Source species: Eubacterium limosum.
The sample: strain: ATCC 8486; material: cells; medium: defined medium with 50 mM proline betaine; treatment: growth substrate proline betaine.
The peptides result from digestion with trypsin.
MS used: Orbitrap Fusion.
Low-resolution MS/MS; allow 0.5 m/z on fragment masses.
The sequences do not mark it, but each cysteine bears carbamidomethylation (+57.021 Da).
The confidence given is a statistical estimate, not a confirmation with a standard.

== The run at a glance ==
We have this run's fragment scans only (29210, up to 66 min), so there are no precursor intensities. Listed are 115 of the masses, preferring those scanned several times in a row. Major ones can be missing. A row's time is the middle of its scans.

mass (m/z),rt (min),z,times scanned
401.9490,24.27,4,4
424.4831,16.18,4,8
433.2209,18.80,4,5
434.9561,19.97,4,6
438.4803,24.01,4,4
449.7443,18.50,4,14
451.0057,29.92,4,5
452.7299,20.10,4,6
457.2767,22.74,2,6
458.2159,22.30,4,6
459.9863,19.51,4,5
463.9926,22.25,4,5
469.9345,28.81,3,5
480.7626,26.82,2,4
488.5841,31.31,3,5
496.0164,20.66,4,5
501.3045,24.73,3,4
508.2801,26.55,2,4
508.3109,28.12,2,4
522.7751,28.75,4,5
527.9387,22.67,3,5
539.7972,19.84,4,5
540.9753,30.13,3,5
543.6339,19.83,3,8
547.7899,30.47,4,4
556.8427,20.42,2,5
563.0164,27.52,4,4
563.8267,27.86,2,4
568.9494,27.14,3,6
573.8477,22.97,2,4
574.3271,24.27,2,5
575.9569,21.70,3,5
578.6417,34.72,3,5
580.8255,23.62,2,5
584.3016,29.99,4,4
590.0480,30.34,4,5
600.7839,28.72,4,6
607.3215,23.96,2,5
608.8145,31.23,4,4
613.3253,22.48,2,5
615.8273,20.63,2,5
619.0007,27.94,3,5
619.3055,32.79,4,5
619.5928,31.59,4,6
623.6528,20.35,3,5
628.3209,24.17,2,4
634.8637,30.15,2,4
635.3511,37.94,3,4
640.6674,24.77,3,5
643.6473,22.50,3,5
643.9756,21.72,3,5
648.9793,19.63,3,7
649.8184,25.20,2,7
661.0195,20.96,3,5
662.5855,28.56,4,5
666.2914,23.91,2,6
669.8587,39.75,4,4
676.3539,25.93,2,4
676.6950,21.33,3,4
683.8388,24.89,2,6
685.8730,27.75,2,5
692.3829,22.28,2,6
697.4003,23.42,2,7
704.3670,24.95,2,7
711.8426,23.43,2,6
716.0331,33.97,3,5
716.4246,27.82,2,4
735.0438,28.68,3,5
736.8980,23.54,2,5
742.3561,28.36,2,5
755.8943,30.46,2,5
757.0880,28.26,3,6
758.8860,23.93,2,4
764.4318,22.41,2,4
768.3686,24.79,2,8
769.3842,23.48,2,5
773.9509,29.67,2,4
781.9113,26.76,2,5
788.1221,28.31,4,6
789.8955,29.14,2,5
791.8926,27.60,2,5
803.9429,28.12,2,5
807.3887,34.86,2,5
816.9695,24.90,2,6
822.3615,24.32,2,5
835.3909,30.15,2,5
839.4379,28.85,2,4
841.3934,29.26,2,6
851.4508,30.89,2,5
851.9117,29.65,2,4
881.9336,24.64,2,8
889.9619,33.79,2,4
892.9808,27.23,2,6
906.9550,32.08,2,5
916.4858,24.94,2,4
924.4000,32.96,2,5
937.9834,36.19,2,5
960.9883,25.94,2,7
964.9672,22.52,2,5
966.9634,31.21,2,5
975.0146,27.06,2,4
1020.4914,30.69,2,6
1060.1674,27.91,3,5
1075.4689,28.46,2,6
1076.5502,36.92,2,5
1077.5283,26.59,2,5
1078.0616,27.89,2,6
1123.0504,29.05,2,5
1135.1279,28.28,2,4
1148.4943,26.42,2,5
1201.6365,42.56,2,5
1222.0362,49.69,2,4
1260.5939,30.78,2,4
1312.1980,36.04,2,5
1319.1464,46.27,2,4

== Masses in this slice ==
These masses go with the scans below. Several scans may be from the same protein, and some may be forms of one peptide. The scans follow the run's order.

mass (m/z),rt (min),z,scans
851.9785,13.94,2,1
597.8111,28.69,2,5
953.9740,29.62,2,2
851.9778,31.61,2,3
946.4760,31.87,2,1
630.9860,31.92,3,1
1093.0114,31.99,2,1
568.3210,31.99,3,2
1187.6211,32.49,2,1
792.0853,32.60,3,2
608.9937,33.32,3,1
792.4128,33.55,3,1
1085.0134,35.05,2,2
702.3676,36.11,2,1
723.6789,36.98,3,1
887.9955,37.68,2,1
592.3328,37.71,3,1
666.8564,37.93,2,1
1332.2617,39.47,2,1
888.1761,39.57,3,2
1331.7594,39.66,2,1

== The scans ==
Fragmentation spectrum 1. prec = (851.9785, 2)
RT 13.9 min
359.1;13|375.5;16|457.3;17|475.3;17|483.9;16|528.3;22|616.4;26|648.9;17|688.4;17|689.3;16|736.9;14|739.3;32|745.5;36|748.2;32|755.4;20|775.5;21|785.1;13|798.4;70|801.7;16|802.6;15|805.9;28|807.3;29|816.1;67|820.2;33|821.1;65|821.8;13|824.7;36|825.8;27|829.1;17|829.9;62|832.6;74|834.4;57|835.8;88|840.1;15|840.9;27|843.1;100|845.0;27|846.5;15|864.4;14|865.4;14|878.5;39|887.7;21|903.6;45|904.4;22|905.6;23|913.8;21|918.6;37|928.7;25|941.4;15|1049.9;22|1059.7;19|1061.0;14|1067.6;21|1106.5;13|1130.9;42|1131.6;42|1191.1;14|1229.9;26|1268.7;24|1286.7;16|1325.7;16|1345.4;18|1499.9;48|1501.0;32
Peak identities: 688.4 y8+ | 745.5 y9+ | 846.5 y10+ | 903.6 y11+ | 1059.7 y13+ | 1130.9 y14+ | 1229.9 y15+ | 1286.7 b14+ | 1499.9 b17+ | 457.3 b4-NH3+ | 941.4 b10-NH3+ | 1268.7 b14-H2O+ | 1325.7 b15-H2O+ | 616.4 a6+ | 843.1 precursor-H2O++ | 1501.0 b17+ M+1
Interpretation: VNIFVAGVGTGGTLGGVGK, 99%
From: Cysteine synthase (B2M23_03850, A0AAC9QSC8)

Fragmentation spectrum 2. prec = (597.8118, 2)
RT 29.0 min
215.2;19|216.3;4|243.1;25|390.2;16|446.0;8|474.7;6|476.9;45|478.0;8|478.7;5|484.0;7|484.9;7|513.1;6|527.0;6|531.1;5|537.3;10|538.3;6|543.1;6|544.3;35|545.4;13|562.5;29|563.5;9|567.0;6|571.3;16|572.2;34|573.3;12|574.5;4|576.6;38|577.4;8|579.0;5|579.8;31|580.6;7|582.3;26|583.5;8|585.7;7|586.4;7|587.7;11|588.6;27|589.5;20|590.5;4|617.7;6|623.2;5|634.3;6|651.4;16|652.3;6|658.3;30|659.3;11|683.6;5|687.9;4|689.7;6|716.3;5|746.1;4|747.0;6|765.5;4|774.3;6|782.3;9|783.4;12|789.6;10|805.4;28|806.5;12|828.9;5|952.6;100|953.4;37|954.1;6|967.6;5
Peak identities: 544.3 y6+ | 658.3 y7+ | 952.6 y9+ | 476.9 y9++ | 243.1 b2+ | 537.3 b4+ | 651.4 b5+ | 634.3 b5-NH3+ | 215.2 a2+ | 390.2 b3+ or y4+ | 805.4 y8+ or b7+ | 545.4 y6+ M+1 | 652.3 b5+ M+1 | 659.3 y7+ M+1 | 953.4 y9+ M+1
Interpretation: LEFFNPGGSVK, 99%
From: Cysteine synthase (B2M23_03850, A0AAC9QSC8)

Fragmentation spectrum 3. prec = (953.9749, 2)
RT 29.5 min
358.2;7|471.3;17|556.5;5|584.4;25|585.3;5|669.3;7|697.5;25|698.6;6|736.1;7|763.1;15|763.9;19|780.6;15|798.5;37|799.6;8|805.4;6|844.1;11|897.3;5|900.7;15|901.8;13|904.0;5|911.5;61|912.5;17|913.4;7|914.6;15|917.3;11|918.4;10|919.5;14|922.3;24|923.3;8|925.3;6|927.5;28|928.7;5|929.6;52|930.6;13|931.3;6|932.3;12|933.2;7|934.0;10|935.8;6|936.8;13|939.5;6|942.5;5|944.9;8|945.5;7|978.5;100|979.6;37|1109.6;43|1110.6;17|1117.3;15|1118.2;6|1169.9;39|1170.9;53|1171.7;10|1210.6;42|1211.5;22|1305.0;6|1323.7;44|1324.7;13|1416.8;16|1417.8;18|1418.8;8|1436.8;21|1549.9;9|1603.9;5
Peak identities: 978.5 y8+ | 1109.6 y9+ | 1210.6 y10+ | 1323.7 y11+ | 1436.8 y12+ | 1549.9 y13+ | 844.1 y14++ | 358.2 b3+ | 471.3 b4+ | 584.4 b5+ | 697.5 b6+ | 798.5 b7+ | 929.6 b8+ | 1603.9 b14+ | 780.6 b7-H2O+ | 911.5 b8-H2O+ | 556.5 a5+ | 669.3 a6+ | 585.3 b5+ M+1 | 698.6 b6+ M+1 | 799.6 b7+ M+1 | 912.5 b8-H2O+ M+1 | 930.6 b8+ M+1 | 979.6 y8+ M+1 | 1110.6 y9+ M+1 | 1211.5 y10+ M+1 | 1324.7 y11+ M+1
Interpretation: GYHLILTMPETM[Oxidation]SIER, 95%
From: Cysteine synthase (B2M23_03850, A0AAC9QSC8)

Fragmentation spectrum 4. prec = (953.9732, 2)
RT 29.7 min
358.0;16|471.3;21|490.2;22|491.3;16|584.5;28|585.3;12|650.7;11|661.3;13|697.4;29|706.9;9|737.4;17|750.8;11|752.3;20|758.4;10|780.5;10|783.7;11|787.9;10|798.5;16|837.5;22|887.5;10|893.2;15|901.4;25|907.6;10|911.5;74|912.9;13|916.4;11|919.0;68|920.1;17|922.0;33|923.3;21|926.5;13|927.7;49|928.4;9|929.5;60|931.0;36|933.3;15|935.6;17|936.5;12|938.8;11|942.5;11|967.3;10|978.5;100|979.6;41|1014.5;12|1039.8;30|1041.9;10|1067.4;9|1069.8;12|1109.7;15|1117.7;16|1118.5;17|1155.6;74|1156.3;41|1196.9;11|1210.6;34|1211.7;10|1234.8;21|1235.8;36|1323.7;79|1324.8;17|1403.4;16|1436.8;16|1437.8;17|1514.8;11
Same precursor as scan 3 and at about the same time. Recurring here: scan 3's b5+, b6+, b7+, b8+, y8+, y10+, y11+ and y12+.
Peak identities: 752.3 y6+ | 978.5 y8+ | 1210.6 y10+ | 1323.7 y11+ | 1436.8 y12+ | 471.3 b4+ | 584.5 b5+ | 697.4 b6+ | 798.5 b7+ | 929.5 b8+ | 1155.6 b10+ | 780.5 b7-H2O+ | 911.5 b8-H2O+ | 979.6 y8+ M+1 | 1211.7 y10+ M+1 | 1324.8 y11+ M+1 | 1437.8 y12+ M+1
Interpretation: GYHLILTMPETM[Oxidation]SIER, 99%
From: Cysteine synthase (B2M23_03850, A0AAC9QSC8)

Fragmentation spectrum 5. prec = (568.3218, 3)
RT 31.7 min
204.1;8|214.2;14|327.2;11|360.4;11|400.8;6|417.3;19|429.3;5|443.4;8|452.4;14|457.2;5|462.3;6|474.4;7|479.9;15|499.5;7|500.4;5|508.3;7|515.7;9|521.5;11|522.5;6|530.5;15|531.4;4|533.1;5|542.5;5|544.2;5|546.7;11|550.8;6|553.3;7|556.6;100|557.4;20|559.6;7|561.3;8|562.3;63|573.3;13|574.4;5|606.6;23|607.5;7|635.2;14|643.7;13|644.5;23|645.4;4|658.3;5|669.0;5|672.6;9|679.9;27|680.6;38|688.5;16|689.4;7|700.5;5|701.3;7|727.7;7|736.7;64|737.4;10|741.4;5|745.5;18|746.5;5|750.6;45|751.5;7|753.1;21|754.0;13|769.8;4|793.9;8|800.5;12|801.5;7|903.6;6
Peak identities: 204.1 y2+ | 360.4 y4+ | 417.3 y5+ | 688.5 y8+ | 903.6 y11+ | 452.4 y11++ | 214.2 b2+ | 327.2 b3+ | 474.4 b4+ | 573.3 b5+ | 644.5 b6+ | 800.5 b8+ | 429.3 b9++ | 479.9 b10++ | 672.6 b15++ | 750.6 b17++ | 443.4 y11-H2O++ | 521.5 y13-H2O++ | 606.6 y15-H2O++ | 736.7 y17-H2O++ | 635.2 b14-H2O++ | 530.5 y13++ or y6+ | 745.5 y9+ or y17++ | 562.3 precursor-H2O+++ | 574.4 b5+ M+1 | 645.4 b6+ M+1 | 689.4 y8+ M+1 | 801.5 b8+ M+1
Interpretation: VNIFVAGVGTGGTLGGVGK, 99%
From: Cysteine synthase (B2M23_03850, A0AAC9QSC8)

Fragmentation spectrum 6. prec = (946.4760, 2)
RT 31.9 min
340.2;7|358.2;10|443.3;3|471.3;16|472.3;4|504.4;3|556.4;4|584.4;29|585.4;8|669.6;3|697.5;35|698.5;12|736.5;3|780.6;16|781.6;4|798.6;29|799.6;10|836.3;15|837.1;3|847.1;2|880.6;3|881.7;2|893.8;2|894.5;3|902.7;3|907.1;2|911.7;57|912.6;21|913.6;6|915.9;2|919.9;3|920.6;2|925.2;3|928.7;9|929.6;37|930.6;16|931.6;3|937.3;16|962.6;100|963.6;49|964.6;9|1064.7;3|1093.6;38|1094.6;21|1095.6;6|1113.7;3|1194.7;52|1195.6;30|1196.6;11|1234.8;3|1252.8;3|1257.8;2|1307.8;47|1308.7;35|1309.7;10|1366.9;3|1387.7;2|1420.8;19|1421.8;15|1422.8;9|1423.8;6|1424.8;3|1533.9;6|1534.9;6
Peak identities: 504.4 y4+ | 736.5 y6+ | 962.6 y8+ | 1093.6 y9+ | 1194.7 y10+ | 1307.8 y11+ | 1420.8 y12+ | 1533.9 y13+ | 836.3 y14++ | 358.2 b3+ | 471.3 b4+ | 584.4 b5+ | 697.5 b6+ | 798.6 b7+ | 929.6 b8+ | 1387.7 b12+ | 340.2 b3-H2O+ | 780.6 b7-H2O+ | 911.7 b8-H2O+ | 443.3 a4+ | 556.4 a5+ | 669.6 a6+ | 937.3 precursor-H2O++ | 472.3 b4+ M+1 | 585.4 b5+ M+1 | 698.5 b6+ M+1 | 781.6 b7-H2O+ M+1 | 799.6 b7+ M+1 | 912.6 b8-H2O+ M+1 | 930.6 b8+ M+1 | 963.6 y8+ M+1 | 1094.6 y9+ M+1 | 1195.6 y10+ M+1 | 1308.7 y11+ M+1 | 1421.8 y12+ M+1 | 1534.9 y13+ M+1
Interpretation: GYHLILTMPETMSIER selected as M+1, 99%
From: Cysteine synthase (B2M23_03850, A0AAC9QSC8)

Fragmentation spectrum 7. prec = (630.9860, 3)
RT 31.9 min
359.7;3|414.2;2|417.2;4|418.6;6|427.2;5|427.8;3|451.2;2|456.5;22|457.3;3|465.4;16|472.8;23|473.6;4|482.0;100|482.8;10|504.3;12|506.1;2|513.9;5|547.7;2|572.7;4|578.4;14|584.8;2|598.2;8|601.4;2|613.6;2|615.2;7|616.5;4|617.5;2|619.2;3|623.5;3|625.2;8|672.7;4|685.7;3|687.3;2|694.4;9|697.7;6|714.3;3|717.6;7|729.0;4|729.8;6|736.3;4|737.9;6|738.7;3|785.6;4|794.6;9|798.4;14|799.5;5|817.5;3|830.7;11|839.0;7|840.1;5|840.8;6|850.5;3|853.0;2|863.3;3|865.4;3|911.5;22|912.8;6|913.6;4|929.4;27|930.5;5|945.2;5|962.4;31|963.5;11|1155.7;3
Compared with scan 4, the neutral mass is about 16.00 Da lighter. Shared peaks include that scan's b7+, b8+ and b10+. Moved by the same mass: that scan's y6+ to 736.3, y8+ to 962.4.
Peak identities: 417.2 y3+ | 504.3 y4+ | 736.3 y6+ | 865.4 y7+ | 962.4 y8+ | 482.0 y8++ | 598.2 y10++ | 798.4 b7+ | 929.4 b8+ | 465.4 b8++ | 513.9 b9++ | 1155.7 b10+ | 578.4 b10++ | 694.4 b12++ | 737.9 b13++ | 794.6 b14++ | 472.8 y8-H2O++ | 911.5 b8-H2O+ | 456.5 b8-H2O++ | 625.2 precursor-H2O+++ | 799.5 b7+ M+1 | 930.5 b8+ M+1 | 963.5 y8+ M+1
Interpretation: GYHLILTMPETMSIER, 99%
From: Cysteine synthase (B2M23_03850, A0AAC9QSC8)

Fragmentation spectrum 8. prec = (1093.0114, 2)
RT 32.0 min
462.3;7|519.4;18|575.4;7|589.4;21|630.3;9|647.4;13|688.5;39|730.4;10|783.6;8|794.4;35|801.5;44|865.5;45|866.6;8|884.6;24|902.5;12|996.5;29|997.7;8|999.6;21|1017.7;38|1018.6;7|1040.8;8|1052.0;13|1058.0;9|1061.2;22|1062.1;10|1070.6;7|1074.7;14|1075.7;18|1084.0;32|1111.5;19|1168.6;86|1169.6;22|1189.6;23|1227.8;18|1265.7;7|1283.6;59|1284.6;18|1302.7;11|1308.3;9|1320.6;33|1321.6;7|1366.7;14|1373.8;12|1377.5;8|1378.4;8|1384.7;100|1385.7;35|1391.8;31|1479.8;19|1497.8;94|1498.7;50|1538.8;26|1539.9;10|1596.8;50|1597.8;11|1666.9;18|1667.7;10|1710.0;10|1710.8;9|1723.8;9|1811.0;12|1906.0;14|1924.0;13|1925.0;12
Peak identities: 462.3 y4+ | 519.4 y5+ | 647.4 y6+ | 794.4 y7+ | 865.5 y8+ | 996.5 y9+ | 1111.5 y10+ | 1168.6 y11+ | 1283.6 y12+ | 1384.7 y13+ | 1497.8 y14+ | 1596.8 y15+ | 1710.0 y16+ | 589.4 b6+ | 688.5 b7+ | 801.5 b8+ | 902.5 b9+ | 1017.7 b10+ | 1074.7 b11+ | 1189.6 b12+ | 1320.6 b13+ | 1391.8 b14+ | 1538.8 b15+ | 1666.9 b16+ | 1723.8 b17+ | 1811.0 b18+ | 1924.0 b19+ | 630.3 y6-NH3+ | 1265.7 y12-H2O+ | 1479.8 y14-H2O+ | 783.6 b8-H2O+ | 884.6 b9-H2O+ | 999.6 b10-H2O+ | 1302.7 b13-H2O+ | 1373.8 b14-H2O+ | 1906.0 b19-H2O+ | 1084.0 precursor-H2O++ | 866.6 y8+ M+1 | 997.7 y9+ M+1 | 1018.6 b10+ M+1 | 1169.6 y11+ M+1 | 1284.6 y12+ M+1 | 1321.6 b13+ M+1 | 1385.7 y13+ M+1 | 1498.7 y14+ M+1 | 1539.9 b15+ M+1 | 1597.8 y15+ M+1 | 1667.7 b16+ M+1 | 1925.0 b19+ M+1
Interpretation: AFGAEIVLTDGDMAM[Oxidation]QGSIDK, 99%
From: Cysteine synthase (B2M23_03850, A0AAC9QSC8)

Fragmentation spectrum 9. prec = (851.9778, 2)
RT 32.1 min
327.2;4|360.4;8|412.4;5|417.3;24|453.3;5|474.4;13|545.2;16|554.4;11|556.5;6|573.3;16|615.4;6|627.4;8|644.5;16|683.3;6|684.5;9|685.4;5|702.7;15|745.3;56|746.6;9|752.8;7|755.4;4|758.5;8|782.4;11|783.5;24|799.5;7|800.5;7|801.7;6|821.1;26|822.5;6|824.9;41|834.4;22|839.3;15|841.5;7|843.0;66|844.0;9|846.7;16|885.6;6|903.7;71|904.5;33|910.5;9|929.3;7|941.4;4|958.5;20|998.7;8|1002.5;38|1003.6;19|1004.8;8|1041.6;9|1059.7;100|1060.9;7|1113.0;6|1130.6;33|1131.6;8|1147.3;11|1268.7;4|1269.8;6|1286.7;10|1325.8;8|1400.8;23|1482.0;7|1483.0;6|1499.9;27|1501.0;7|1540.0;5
The same precursor as scan 1, but 18 min later. Recurring here: that scan's b14+, b17+, y9+, y10+, y11+, y13+ and y14+.
Peak identities: 360.4 y4+ | 417.3 y5+ | 745.3 y9+ | 846.7 y10+ | 903.7 y11+ | 1002.5 y12+ | 1059.7 y13+ | 1130.6 y14+ | 615.4 y15++ | 327.2 b3+ | 474.4 b4+ | 573.3 b5+ | 644.5 b6+ | 958.5 b10+ | 1286.7 b14+ | 1400.8 b16+ | 1499.9 b17+ | 885.6 y11-H2O+ | 1041.6 y13-H2O+ | 556.5 b5-NH3+ | 627.4 b6-NH3+ | 683.3 b7-H2O+ | 684.5 b7-NH3+ | 782.4 b8-H2O+ | 783.5 b8-NH3+ | 998.7 b11-NH3+ | 1268.7 b14-H2O+ | 1269.8 b14-NH3+ | 1325.8 b15-H2O+ | 1482.0 b17-H2O+ | 1540.0 b18-NH3+ | 545.2 a5+ | 843.0 precursor-H2O++ | 904.5 y11+ M+1 | 1003.6 y12+ M+1 | 1060.9 y13+ M+1 | 1131.6 y14+ M+1 | 1483.0 b17-H2O+ M+1 | 1501.0 b17+ M+1
Interpretation: VNIFVAGVGTGGTLGGVGK, 99%
From: Cysteine synthase (B2M23_03850, A0AAC9QSC8)

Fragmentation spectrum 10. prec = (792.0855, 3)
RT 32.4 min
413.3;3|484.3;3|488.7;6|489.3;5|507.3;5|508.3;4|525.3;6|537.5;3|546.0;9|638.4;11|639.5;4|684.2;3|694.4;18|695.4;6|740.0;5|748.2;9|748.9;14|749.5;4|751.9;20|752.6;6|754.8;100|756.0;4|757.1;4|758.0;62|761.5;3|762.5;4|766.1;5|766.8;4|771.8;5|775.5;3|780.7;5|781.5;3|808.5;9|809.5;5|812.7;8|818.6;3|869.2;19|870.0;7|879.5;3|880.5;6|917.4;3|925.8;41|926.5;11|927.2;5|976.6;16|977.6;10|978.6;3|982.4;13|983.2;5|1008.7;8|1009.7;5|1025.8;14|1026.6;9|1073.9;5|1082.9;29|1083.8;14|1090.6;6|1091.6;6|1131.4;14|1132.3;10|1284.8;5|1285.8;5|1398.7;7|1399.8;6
Peak identities: 413.3 y3+ | 484.3 y4+ | 694.4 y6+ | 808.5 y7+ | 879.5 y8+ | 976.6 y9+ | 1090.6 y10+ | 546.0 y10++ | 748.2 y13++ | 812.7 y14++ | 869.2 y15++ | 925.8 y16++ | 982.4 y17++ | 1025.8 y18++ | 1082.9 y19++ | 1131.4 y20++ | 754.8 y20+++ | 525.3 b5+ | 638.4 b6+ | 1008.7 b9+ | 1284.8 b11+ | 1398.7 b12+ | 639.5 b6+ M+1 | 695.4 y6+ M+1 | 809.5 y7+ M+1 | 977.6 y9+ M+1 | 1009.7 b9+ M+1 | 1285.8 b11+ M+1 | 1399.8 b12+ M+1
Interpretation: IPNSIILEQFENPANPIAHEK, 99%
From: Cysteine synthase (B2M23_03850, A0AAC9QSC8)

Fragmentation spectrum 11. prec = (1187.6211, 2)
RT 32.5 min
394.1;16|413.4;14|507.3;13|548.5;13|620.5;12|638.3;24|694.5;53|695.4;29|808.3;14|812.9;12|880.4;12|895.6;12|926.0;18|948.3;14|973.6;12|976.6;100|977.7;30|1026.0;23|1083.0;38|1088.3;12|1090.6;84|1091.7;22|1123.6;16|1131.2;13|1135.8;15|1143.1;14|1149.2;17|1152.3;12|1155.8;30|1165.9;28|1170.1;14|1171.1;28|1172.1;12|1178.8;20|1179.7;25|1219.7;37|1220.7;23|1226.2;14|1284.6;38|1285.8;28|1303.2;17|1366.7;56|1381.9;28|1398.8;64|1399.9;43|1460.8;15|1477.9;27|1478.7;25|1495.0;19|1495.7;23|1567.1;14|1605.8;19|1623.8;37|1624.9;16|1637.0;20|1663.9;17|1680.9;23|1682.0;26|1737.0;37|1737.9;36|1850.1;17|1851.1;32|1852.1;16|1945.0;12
Same neutral mass as scan 10, in a different charge state and at about the same time. The peaks in common include that scan's b11+, b12+, y3+, y6+, y9+, y10+, y19++ and y20++.
Peak identities: 413.4 y3+ | 694.5 y6+ | 976.6 y9+ | 1090.6 y10+ | 1219.7 y11+ | 1366.7 y12+ | 1623.8 y14+ | 1737.0 y15+ | 1850.1 y16+ | 1083.0 y19++ | 1131.2 y20++ | 638.3 b6+ | 1155.8 b10+ | 1284.6 b11+ | 1398.8 b12+ | 1495.7 b13+ | 1680.9 b15+ | 1605.8 y14-H2O+ | 507.3 b5-H2O+ | 620.5 b6-H2O+ | 1477.9 b13-H2O+ | 1663.9 b15-NH3+ | 1178.8 precursor-H2O++ | 695.4 y6+ M+1 | 977.7 y9+ M+1 | 1091.7 y10+ M+1 | 1220.7 y11+ M+1 | 1285.8 b11+ M+1 | 1399.9 b12+ M+1 | 1478.7 b13-H2O+ M+1 | 1624.9 y14+ M+1 | 1682.0 b15+ M+1 | 1737.9 y15+ M+1
Interpretation: IPNSIILEQFENPANPIAHEK, 99%
From: Cysteine synthase (B2M23_03850, A0AAC9QSC8)

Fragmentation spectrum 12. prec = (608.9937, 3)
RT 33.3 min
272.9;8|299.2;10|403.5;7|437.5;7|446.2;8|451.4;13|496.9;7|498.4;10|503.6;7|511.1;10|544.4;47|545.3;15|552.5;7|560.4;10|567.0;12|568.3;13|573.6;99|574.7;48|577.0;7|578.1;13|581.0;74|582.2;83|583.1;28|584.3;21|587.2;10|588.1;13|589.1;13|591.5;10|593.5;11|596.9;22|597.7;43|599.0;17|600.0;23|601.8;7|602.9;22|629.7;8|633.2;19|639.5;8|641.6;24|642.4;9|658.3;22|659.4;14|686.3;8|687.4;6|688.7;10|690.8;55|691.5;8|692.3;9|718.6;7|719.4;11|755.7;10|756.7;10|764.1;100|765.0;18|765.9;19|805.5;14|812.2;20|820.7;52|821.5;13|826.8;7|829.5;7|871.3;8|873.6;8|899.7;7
Compared with scan 2, this peptide measures about 630.35 Da heavier. The peaks in common include that scan's y6+ and y7+. Moved by the same mass: that scan's b2+ to 873.6 (b8+ here).
Peak identities: 544.4 y6+ | 272.9 y6++ | 658.3 y7+ | 805.5 y8+ | 403.5 y8++ | 597.7 y11++ | 690.8 y13++ | 764.1 y14++ | 820.7 y15++ | 299.2 b3+ | 446.2 b4+ | 873.6 b8+ | 437.5 b8++ | 511.1 b9++ | 641.6 b11++ | 718.6 b13++ | 545.3 y6+ M+1
Interpretation: ANLFGKLEFFNPGGSVK, 99%
From: Cysteine synthase (B2M23_03850, A0AAC9QSC8)

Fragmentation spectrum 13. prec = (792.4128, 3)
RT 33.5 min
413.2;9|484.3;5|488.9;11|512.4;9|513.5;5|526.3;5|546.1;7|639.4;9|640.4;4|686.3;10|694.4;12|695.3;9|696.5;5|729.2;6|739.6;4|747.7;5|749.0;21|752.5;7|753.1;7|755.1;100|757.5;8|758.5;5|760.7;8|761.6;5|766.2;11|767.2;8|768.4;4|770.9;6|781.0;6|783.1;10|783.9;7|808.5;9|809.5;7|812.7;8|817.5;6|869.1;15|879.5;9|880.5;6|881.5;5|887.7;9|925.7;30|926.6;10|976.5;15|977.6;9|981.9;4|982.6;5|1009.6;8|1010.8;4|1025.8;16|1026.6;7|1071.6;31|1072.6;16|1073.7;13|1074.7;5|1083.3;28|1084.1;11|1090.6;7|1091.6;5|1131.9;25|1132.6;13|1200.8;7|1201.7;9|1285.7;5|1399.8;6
Against scan 10, the neutral mass is about 0.98 Da heavier. Shared peaks include that scan's y10++, y14++, y15++, y16++, y18++, y19++, y20++ and y20+++.
Peak identities: 484.3 y4+ | 694.4 y6+ | 808.5 y7+ | 879.5 y8+ | 976.5 y9+ | 488.9 y9++ | 1090.6 y10+ | 546.1 y10++ | 812.7 y14++ | 869.1 y15++ | 925.7 y16++ | 1025.8 y18++ | 1083.3 y19++ | 1131.9 y20++ | 755.1 y20+++ | 526.3 b5+ | 639.4 b6+ | 752.5 b7+ | 1009.6 b9+ | 1285.7 b11+ | 1399.8 b12+ | 749.0 b13++ | 1201.7 y11-H2O+ | 413.2 y3+ or b4+ | 640.4 b6+ M+1 | 880.5 y8+ M+1 | 977.6 y9+ M+1 | 1010.8 b9+ M+1 | 1091.6 y10+ M+1
Interpretation: IPN[Deamidated]SIILEQFENPANPIAHEK, 95%
From: Cysteine synthase (B2M23_03850, A0AAC9QSC8)

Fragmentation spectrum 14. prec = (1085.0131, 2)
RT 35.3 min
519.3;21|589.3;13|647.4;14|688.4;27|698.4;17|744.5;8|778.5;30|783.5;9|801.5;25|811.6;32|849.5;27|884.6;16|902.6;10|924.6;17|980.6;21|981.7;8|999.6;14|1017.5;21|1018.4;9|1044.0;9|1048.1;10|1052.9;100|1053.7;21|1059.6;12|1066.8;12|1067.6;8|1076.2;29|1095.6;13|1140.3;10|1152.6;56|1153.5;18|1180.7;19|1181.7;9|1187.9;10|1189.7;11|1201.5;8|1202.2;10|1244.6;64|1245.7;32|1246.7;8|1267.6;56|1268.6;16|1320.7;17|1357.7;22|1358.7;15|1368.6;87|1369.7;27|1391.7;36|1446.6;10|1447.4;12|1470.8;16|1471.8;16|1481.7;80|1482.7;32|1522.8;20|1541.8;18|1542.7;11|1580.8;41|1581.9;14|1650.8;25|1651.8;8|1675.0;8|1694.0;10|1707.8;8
Compared with scan 8, this peptide measures about 16.00 Da lighter. The peaks in common include that scan's b8+, b9+, b10+, b12+, b13+, b14+, y5+ and y6+. Shifted by that mass: that scan's b15+ to 1522.8, b16+ to 1650.8, b17+ to 1707.8, y7+ to 778.5, y8+ to 849.5.
Peak identities: 519.3 y5+ | 647.4 y6+ | 778.5 y7+ | 849.5 y8+ | 980.6 y9+ | 1095.6 y10+ | 1152.6 y11+ | 1267.6 y12+ | 1368.6 y13+ | 1481.7 y14+ | 1580.8 y15+ | 1694.0 y16+ | 589.3 b6+ | 688.4 b7+ | 801.5 b8+ | 902.6 b9+ | 1017.5 b10+ | 1189.7 b12+ | 1320.7 b13+ | 1391.7 b14+ | 1522.8 b15+ | 1650.8 b16+ | 1707.8 b17+ | 783.5 b8-H2O+ | 884.6 b9-H2O+ | 999.6 b10-H2O+ | 1076.2 precursor-H2O++ | 981.7 y9+ M+1 | 1018.4 b10+ M+1 | 1153.5 y11+ M+1 | 1268.6 y12+ M+1 | 1369.7 y13+ M+1 | 1482.7 y14+ M+1 | 1581.9 y15+ M+1 | 1651.8 b16+ M+1
Interpretation: AFGAEIVLTDGDMAMQGSIDK, 99%
From: Cysteine synthase (B2M23_03850, A0AAC9QSC8)

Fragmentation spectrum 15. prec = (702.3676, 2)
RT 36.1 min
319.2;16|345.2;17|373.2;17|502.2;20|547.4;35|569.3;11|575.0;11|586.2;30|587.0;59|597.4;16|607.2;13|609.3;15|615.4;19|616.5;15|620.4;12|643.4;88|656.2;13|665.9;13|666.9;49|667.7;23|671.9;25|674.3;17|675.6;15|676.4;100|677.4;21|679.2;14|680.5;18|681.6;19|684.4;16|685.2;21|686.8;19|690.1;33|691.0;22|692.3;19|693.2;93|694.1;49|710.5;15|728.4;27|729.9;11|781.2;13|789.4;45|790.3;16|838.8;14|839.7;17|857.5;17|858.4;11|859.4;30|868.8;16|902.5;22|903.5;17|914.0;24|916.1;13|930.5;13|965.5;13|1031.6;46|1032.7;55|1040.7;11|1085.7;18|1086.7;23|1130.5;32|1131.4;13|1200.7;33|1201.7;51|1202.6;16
Peak identities: 319.2 y3+ | 547.4 y5+ | 676.4 y6+ | 789.4 y7+ | 902.5 y8+ | 1031.6 y9+ | 1130.5 y10+ | 1201.7 y11+ | 373.2 b4+ | 502.2 b5+ | 615.4 b6+ | 728.4 b7+ | 857.5 b8+ | 1085.7 b10+ | 1200.7 b11+ | 597.4 b6-H2O+ | 710.5 b7-H2O+ | 345.2 a4+ | 693.2 precursor-H2O++ | 677.4 y6+ M+1 | 790.3 y7+ M+1 | 858.4 b8+ M+1 | 1131.4 y10+ M+1 | 1202.6 y11+ M+1
Interpretation: TTAVEILEDLDGK, 99%
From: Cysteine synthase (B2M23_03850, A0AAC9QSC8)

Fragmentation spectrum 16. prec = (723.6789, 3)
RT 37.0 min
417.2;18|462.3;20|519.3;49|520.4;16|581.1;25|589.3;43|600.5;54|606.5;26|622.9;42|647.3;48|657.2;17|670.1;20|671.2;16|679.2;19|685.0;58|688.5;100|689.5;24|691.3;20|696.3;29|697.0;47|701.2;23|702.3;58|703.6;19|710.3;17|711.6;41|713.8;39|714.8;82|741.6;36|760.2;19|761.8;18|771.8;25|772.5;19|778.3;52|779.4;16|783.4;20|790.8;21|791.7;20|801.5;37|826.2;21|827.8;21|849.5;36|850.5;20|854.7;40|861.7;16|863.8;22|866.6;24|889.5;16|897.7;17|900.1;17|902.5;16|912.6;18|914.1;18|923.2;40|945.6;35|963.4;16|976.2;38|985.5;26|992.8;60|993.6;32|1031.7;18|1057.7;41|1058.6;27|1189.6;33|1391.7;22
Same neutral mass as scan 14, in a different charge state, but 2 min later. Recurring here: scan 14's b8+, b9+, b12+, b14+, y5+, y6+, y7+ and y8+.
Peak identities: 462.3 y4+ | 519.3 y5+ | 647.3 y6+ | 778.3 y7+ | 849.5 y8+ | 685.0 y13++ | 741.6 y14++ | 790.8 y15++ | 976.2 y19++ | 589.3 b6+ | 688.5 b7+ | 801.5 b8+ | 902.5 b9+ | 1189.6 b12+ | 1391.7 b14+ | 696.3 b14++ | 761.8 b15++ | 826.2 b16++ | 854.7 b17++ | 963.4 y9-NH3+ | 783.4 b8-H2O+ | 945.6 b19-H2O++ | 520.4 y5+ M+1 | 689.5 b7+ M+1 | 779.4 y7+ M+1 | 850.5 y8+ M+1
Interpretation: AFGAEIVLTDGDMAMQGSIDK, 99%
From: Cysteine synthase (B2M23_03850, A0AAC9QSC8)

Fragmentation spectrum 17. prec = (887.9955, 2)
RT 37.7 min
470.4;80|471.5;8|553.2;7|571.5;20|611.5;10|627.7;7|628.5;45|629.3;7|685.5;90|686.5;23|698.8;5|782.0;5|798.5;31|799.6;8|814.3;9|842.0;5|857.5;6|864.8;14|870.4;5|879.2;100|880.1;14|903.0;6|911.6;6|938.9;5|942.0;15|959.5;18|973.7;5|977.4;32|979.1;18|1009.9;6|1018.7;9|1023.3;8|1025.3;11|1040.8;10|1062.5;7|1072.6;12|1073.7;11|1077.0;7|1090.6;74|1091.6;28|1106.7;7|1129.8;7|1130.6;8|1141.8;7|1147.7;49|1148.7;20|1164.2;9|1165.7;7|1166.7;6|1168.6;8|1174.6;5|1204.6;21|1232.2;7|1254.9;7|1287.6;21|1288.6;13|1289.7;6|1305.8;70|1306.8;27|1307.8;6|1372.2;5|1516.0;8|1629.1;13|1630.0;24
Peak identities: 470.4 y4+ | 571.5 y5+ | 628.5 y6+ | 685.5 y7+ | 798.5 y8+ | 911.6 y9+ | 1040.8 y10+ | 1141.8 y11+ | 1254.9 y12+ | 977.4 b8+ | 1090.6 b9+ | 1147.7 b10+ | 1204.6 b11+ | 1305.8 b12+ | 1629.1 b15+ | 611.5 y6-NH3+ | 959.5 b8-H2O+ | 1072.6 b9-H2O+ | 1287.6 b12-H2O+ | 879.2 precursor-H2O++ | 471.5 y4+ M+1 | 629.3 y6+ M+1 | 686.5 y7+ M+1 | 799.6 y8+ M+1 | 1091.6 b9+ M+1 | 1148.7 b10+ M+1 | 1288.6 b12-H2O+ M+1 | 1306.8 b12+ M+1
Interpretation: VYEELTELIGGTPLLK, 99%
From: Cysteine synthase (B2M23_03850, A0AAC9QSC8)

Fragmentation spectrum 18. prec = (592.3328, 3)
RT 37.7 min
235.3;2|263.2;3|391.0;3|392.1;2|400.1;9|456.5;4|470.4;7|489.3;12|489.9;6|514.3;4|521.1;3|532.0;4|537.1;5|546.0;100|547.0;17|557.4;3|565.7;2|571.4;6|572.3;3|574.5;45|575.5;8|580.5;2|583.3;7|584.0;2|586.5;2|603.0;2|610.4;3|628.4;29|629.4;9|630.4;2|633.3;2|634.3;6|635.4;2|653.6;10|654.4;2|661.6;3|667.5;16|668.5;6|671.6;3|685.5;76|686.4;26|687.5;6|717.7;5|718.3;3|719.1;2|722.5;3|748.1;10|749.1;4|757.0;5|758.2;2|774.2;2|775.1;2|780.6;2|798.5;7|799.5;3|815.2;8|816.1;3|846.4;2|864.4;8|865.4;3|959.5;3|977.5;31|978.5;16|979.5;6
The same neutral mass as scan 17, in a different charge state and at about the same time. Recurring here: scan 17's b8+, y4+, y6+, y7+ and y8+.
Peak identities: 470.4 y4+ | 628.4 y6+ | 685.5 y7+ | 798.5 y8+ | 400.1 y8++ | 456.5 y9++ | 757.0 y14++ | 263.2 b2+ | 634.3 b5+ | 864.4 b7+ | 977.5 b8+ | 489.3 b8++ | 546.0 b9++ | 574.5 b10++ | 653.6 b12++ | 610.4 y6-H2O+ | 667.5 y7-H2O+ | 748.1 y14-H2O++ | 959.5 b8-H2O+ | 235.3 a2+ | 629.4 y6+ M+1 | 635.4 b5+ M+1 | 686.4 y7+ M+1 | 799.5 y8+ M+1 | 865.4 b7+ M+1 | 978.5 b8+ M+1
Interpretation: VYEELTELIGGTPLLK, 99%
From: Cysteine synthase (B2M23_03850, A0AAC9QSC8)

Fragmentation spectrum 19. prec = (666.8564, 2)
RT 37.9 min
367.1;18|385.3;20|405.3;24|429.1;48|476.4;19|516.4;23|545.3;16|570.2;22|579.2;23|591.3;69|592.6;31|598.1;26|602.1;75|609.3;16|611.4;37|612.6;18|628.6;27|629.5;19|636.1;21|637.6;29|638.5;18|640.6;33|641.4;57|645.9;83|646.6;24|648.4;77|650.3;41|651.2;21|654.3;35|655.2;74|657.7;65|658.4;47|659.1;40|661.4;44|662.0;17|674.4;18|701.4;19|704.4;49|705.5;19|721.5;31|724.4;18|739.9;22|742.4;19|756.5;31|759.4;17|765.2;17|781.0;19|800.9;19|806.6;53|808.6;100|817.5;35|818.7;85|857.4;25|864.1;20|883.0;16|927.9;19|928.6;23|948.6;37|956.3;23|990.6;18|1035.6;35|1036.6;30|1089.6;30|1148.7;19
Peak identities: 405.3 y3+ | 476.4 y4+ | 591.3 y5+ | 704.4 y6+ | 817.5 y7+ | 948.6 y8+ | 1035.6 y9+ | 1148.7 y10+ | 385.3 b4+ | 516.4 b5+ | 742.4 b7+ | 857.4 b8+ | 928.6 b9+ | 657.7 precursor-H2O++ | 705.5 y6+ M+1
Interpretation: IALSMILDAEEK, 99%
From: Cysteine synthase (B2M23_03850, A0AAC9QSC8)

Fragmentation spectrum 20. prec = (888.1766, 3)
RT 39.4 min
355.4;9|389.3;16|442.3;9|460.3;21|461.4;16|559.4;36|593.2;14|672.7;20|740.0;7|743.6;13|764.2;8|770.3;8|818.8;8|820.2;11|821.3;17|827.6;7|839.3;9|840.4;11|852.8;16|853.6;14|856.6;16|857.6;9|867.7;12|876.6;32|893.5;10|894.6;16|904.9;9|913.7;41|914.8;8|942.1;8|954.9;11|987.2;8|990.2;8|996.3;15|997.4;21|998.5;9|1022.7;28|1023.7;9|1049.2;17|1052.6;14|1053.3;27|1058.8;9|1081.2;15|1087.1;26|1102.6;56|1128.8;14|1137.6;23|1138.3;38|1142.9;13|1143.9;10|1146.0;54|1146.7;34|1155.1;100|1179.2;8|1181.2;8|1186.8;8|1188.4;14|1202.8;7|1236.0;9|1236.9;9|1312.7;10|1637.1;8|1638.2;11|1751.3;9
Peak identities: 389.3 y3+ | 460.3 y4+ | 559.4 y5+ | 743.6 y7+ | 856.6 y8+ | 913.7 y9+ | 593.2 y12++ | 821.3 y17++ | 942.1 y19++ | 1049.2 y21++ | 1155.1 y24++ | 355.4 b4+ | 893.5 b10+ | 1022.7 b11+ | 740.0 b16++ | 1637.1 b18+ | 818.8 b18++ | 996.3 b22++ | 1052.6 b23++ | 1102.6 b24++ | 1137.6 b25++ | 1188.4 b26++ | 442.3 y4-H2O+ | 876.6 y18-H2O++ | 1181.2 y25-H2O++ | 1202.8 b13-H2O+ | 987.2 b22-H2O++ | 1128.8 b25-H2O++ | 1179.2 b26-H2O++ | 857.6 y8+ M+1 | 914.8 y9+ M+1 | 1023.7 b11+ M+1
Interpretation: GLLAPGGTIIEPTSGNTGIGLALVATLR, 99%
From: Cysteine synthase (B2M23_03850, A0AAC9QSC8)

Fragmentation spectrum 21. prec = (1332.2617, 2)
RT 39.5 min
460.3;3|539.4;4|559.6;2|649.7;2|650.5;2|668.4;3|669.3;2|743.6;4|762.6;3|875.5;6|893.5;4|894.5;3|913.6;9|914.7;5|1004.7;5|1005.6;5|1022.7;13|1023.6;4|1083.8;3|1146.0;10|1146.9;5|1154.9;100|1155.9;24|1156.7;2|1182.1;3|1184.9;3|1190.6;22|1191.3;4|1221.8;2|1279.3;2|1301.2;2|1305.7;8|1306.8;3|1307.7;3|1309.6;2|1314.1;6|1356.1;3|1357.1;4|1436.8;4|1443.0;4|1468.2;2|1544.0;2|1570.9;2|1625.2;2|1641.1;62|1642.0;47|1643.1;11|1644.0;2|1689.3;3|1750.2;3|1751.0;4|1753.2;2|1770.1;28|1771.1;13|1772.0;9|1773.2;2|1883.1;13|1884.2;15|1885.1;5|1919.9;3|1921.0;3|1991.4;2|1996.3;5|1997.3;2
Peak identities: 460.3 y4+ | 559.6 y5+ | 743.6 y7+ | 913.6 y9+ | 1083.8 y11+ | 1184.9 y12+ | 1443.0 y15+ | 1544.0 y16+ | 1641.1 y17+ | 1770.1 y18+ | 1883.1 y19+ | 1996.3 y20+ | 1154.9 y24++ | 1190.6 y25++ | 893.5 b10+ | 1022.7 b11+ | 1750.2 b19+ | 1146.0 y24-H2O++ | 650.5 b8-NH3+ | 762.6 b9-H2O+ | 1004.7 b11-H2O+ | 1005.6 b11-NH3+ | 894.5 b10+ M+1 | 914.7 y9+ M+1 | 1023.6 b11+ M+1 | 1642.0 y17+ M+1 | 1771.1 y18+ M+1 | 1884.2 y19+ M+1 | 1997.3 y20+ M+1
Interpretation: GLLAPGGTIIEPTSGNTGIGLALVATLR selected as M+1, 99%
From: Cysteine synthase (B2M23_03850, A0AAC9QSC8)

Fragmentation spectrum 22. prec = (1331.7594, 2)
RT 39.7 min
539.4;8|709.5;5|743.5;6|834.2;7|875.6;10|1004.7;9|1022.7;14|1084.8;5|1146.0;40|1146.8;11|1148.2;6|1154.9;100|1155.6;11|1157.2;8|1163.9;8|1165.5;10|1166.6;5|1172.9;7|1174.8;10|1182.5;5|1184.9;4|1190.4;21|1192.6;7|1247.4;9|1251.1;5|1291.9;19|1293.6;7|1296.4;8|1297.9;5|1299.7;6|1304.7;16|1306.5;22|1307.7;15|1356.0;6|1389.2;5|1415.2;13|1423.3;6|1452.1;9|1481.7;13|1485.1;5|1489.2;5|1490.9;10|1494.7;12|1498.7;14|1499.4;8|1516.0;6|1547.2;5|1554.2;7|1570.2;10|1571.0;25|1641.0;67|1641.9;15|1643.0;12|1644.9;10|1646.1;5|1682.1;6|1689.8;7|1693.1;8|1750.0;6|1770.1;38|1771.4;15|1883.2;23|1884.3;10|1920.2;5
The same neutral mass as scan 20, at another charge and at about the same time. The peaks in common include that scan's b11+, y7+ and y24++.
Peak identities: 743.5 y7+ | 1184.9 y12+ | 1356.0 y14+ | 1641.0 y17+ | 1770.1 y18+ | 1883.2 y19+ | 1154.9 y24++ | 1190.4 y25++ | 1022.7 b11+ | 1750.0 b19+ | 1920.2 b21+ | 1146.0 y24-H2O++ | 875.6 b10-H2O+ | 1004.7 b11-H2O+ | 1641.9 y17+ M+1 | 1884.3 y19+ M+1
Interpretation: GLLAPGGTIIEPTSGNTGIGLALVATLR, 90%
From: Cysteine synthase (B2M23_03850, A0AAC9QSC8)

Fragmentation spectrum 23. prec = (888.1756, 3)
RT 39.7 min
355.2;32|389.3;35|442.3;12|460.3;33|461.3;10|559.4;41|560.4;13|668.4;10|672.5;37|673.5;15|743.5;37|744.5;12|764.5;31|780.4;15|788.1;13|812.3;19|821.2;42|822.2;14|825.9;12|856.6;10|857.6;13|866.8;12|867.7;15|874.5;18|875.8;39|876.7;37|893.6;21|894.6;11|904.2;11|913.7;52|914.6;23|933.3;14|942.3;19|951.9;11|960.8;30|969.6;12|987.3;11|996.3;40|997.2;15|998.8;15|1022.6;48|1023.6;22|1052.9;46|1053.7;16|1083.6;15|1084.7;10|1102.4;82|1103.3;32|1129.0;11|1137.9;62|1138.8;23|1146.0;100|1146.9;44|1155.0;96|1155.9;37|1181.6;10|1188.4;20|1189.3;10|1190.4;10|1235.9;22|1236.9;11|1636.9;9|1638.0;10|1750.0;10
The same neutral mass as scan 22, at another charge and at about the same time. Shared peaks include scan 22's b11+, b19+, y7+ and y24++.
Peak identities: 389.3 y3+ | 460.3 y4+ | 559.4 y5+ | 672.5 y6+ | 743.5 y7+ | 856.6 y8+ | 913.7 y9+ | 1083.6 y11+ | 821.2 y17++ | 942.3 y19++ | 998.8 y20++ | 1155.0 y24++ | 355.2 b4+ | 780.4 b9+ | 893.6 b10+ | 1022.6 b11+ | 1636.9 b18+ | 1750.0 b19+ | 875.8 b19++ | 904.2 b20++ | 960.8 b21++ | 996.3 b22++ | 1052.9 b23++ | 1102.4 b24++ | 1137.9 b25++ | 1188.4 b26++ | 442.3 y4-H2O+ | 933.3 y19-H2O++ | 866.8 b19-H2O++ | 987.3 b22-H2O++ | 1129.0 b25-H2O++ | 1235.9 b27-H2O++ | 461.3 y4+ M+1 | 560.4 y5+ M+1 | 673.5 y6+ M+1 | 744.5 y7+ M+1 | 894.6 b10+ M+1 | 914.6 y9+ M+1 | 1023.6 b11+ M+1 | 1084.7 y11+ M+1 | 1638.0 b18+ M+1
Interpretation: GLLAPGGTIIEPTSGNTGIGLALVATLR, 99%
From: Cysteine synthase (B2M23_03850, A0AAC9QSC8)

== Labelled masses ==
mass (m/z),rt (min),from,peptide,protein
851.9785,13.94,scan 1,VNIFVAGVGTGGTLGGVGK,Cysteine synthase (A0AAC9QSC8)
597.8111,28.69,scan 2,LEFFNPGGSVK,Cysteine synthase (A0AAC9QSC8)
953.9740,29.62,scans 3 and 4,GYHLILTMPETM[Oxidation]SIER,Cysteine synthase (A0AAC9QSC8)
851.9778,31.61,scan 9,VNIFVAGVGTGGTLGGVGK,Cysteine synthase (A0AAC9QSC8)
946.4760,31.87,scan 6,GYHLILTMPETMSIER selected as M+1,Cysteine synthase (A0AAC9QSC8)
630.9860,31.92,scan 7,GYHLILTMPETMSIER,Cysteine synthase (A0AAC9QSC8)
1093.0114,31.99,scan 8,AFGAEIVLTDGDMAM[Oxidation]QGSIDK,Cysteine synthase (A0AAC9QSC8)
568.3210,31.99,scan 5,VNIFVAGVGTGGTLGGVGK,Cysteine synthase (A0AAC9QSC8)
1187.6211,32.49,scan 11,IPNSIILEQFENPANPIAHEK,Cysteine synthase (A0AAC9QSC8)
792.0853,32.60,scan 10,IPNSIILEQFENPANPIAHEK,Cysteine synthase (A0AAC9QSC8)
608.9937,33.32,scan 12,ANLFGKLEFFNPGGSVK,Cysteine synthase (A0AAC9QSC8)
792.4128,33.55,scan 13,IPN[Deamidated]SIILEQFENPANPIAHEK,Cysteine synthase (A0AAC9QSC8)
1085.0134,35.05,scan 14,AFGAEIVLTDGDMAMQGSIDK,Cysteine synthase (A0AAC9QSC8)
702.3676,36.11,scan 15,TTAVEILEDLDGK,Cysteine synthase (A0AAC9QSC8)
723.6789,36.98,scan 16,AFGAEIVLTDGDMAMQGSIDK,Cysteine synthase (A0AAC9QSC8)
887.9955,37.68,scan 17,VYEELTELIGGTPLLK,Cysteine synthase (A0AAC9QSC8)
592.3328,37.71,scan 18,VYEELTELIGGTPLLK,Cysteine synthase (A0AAC9QSC8)
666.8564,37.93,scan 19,IALSMILDAEEK,Cysteine synthase (A0AAC9QSC8)
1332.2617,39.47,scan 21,GLLAPGGTIIEPTSGNTGIGLALVATLR selected as M+1,Cysteine synthase (A0AAC9QSC8)
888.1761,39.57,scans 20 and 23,GLLAPGGTIIEPTSGNTGIGLALVATLR,Cysteine synthase (A0AAC9QSC8)
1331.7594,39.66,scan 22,GLLAPGGTIIEPTSGNTGIGLALVATLR,Cysteine synthase (A0AAC9QSC8)

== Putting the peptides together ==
- Scans 1, 2, 3, 4, 5, 6, 7, 8, 9, 10, 11, 12, 13, 14, 15, 16, 17, 18, 19, 20, 21, 22 and 23: 10 peptides of Cysteine synthase (B2M23_03850, A0AAC9QSC8). These scans cover residues 3-18, 30-46, 49-104, 110-130 and 138-190 of its 308 residues.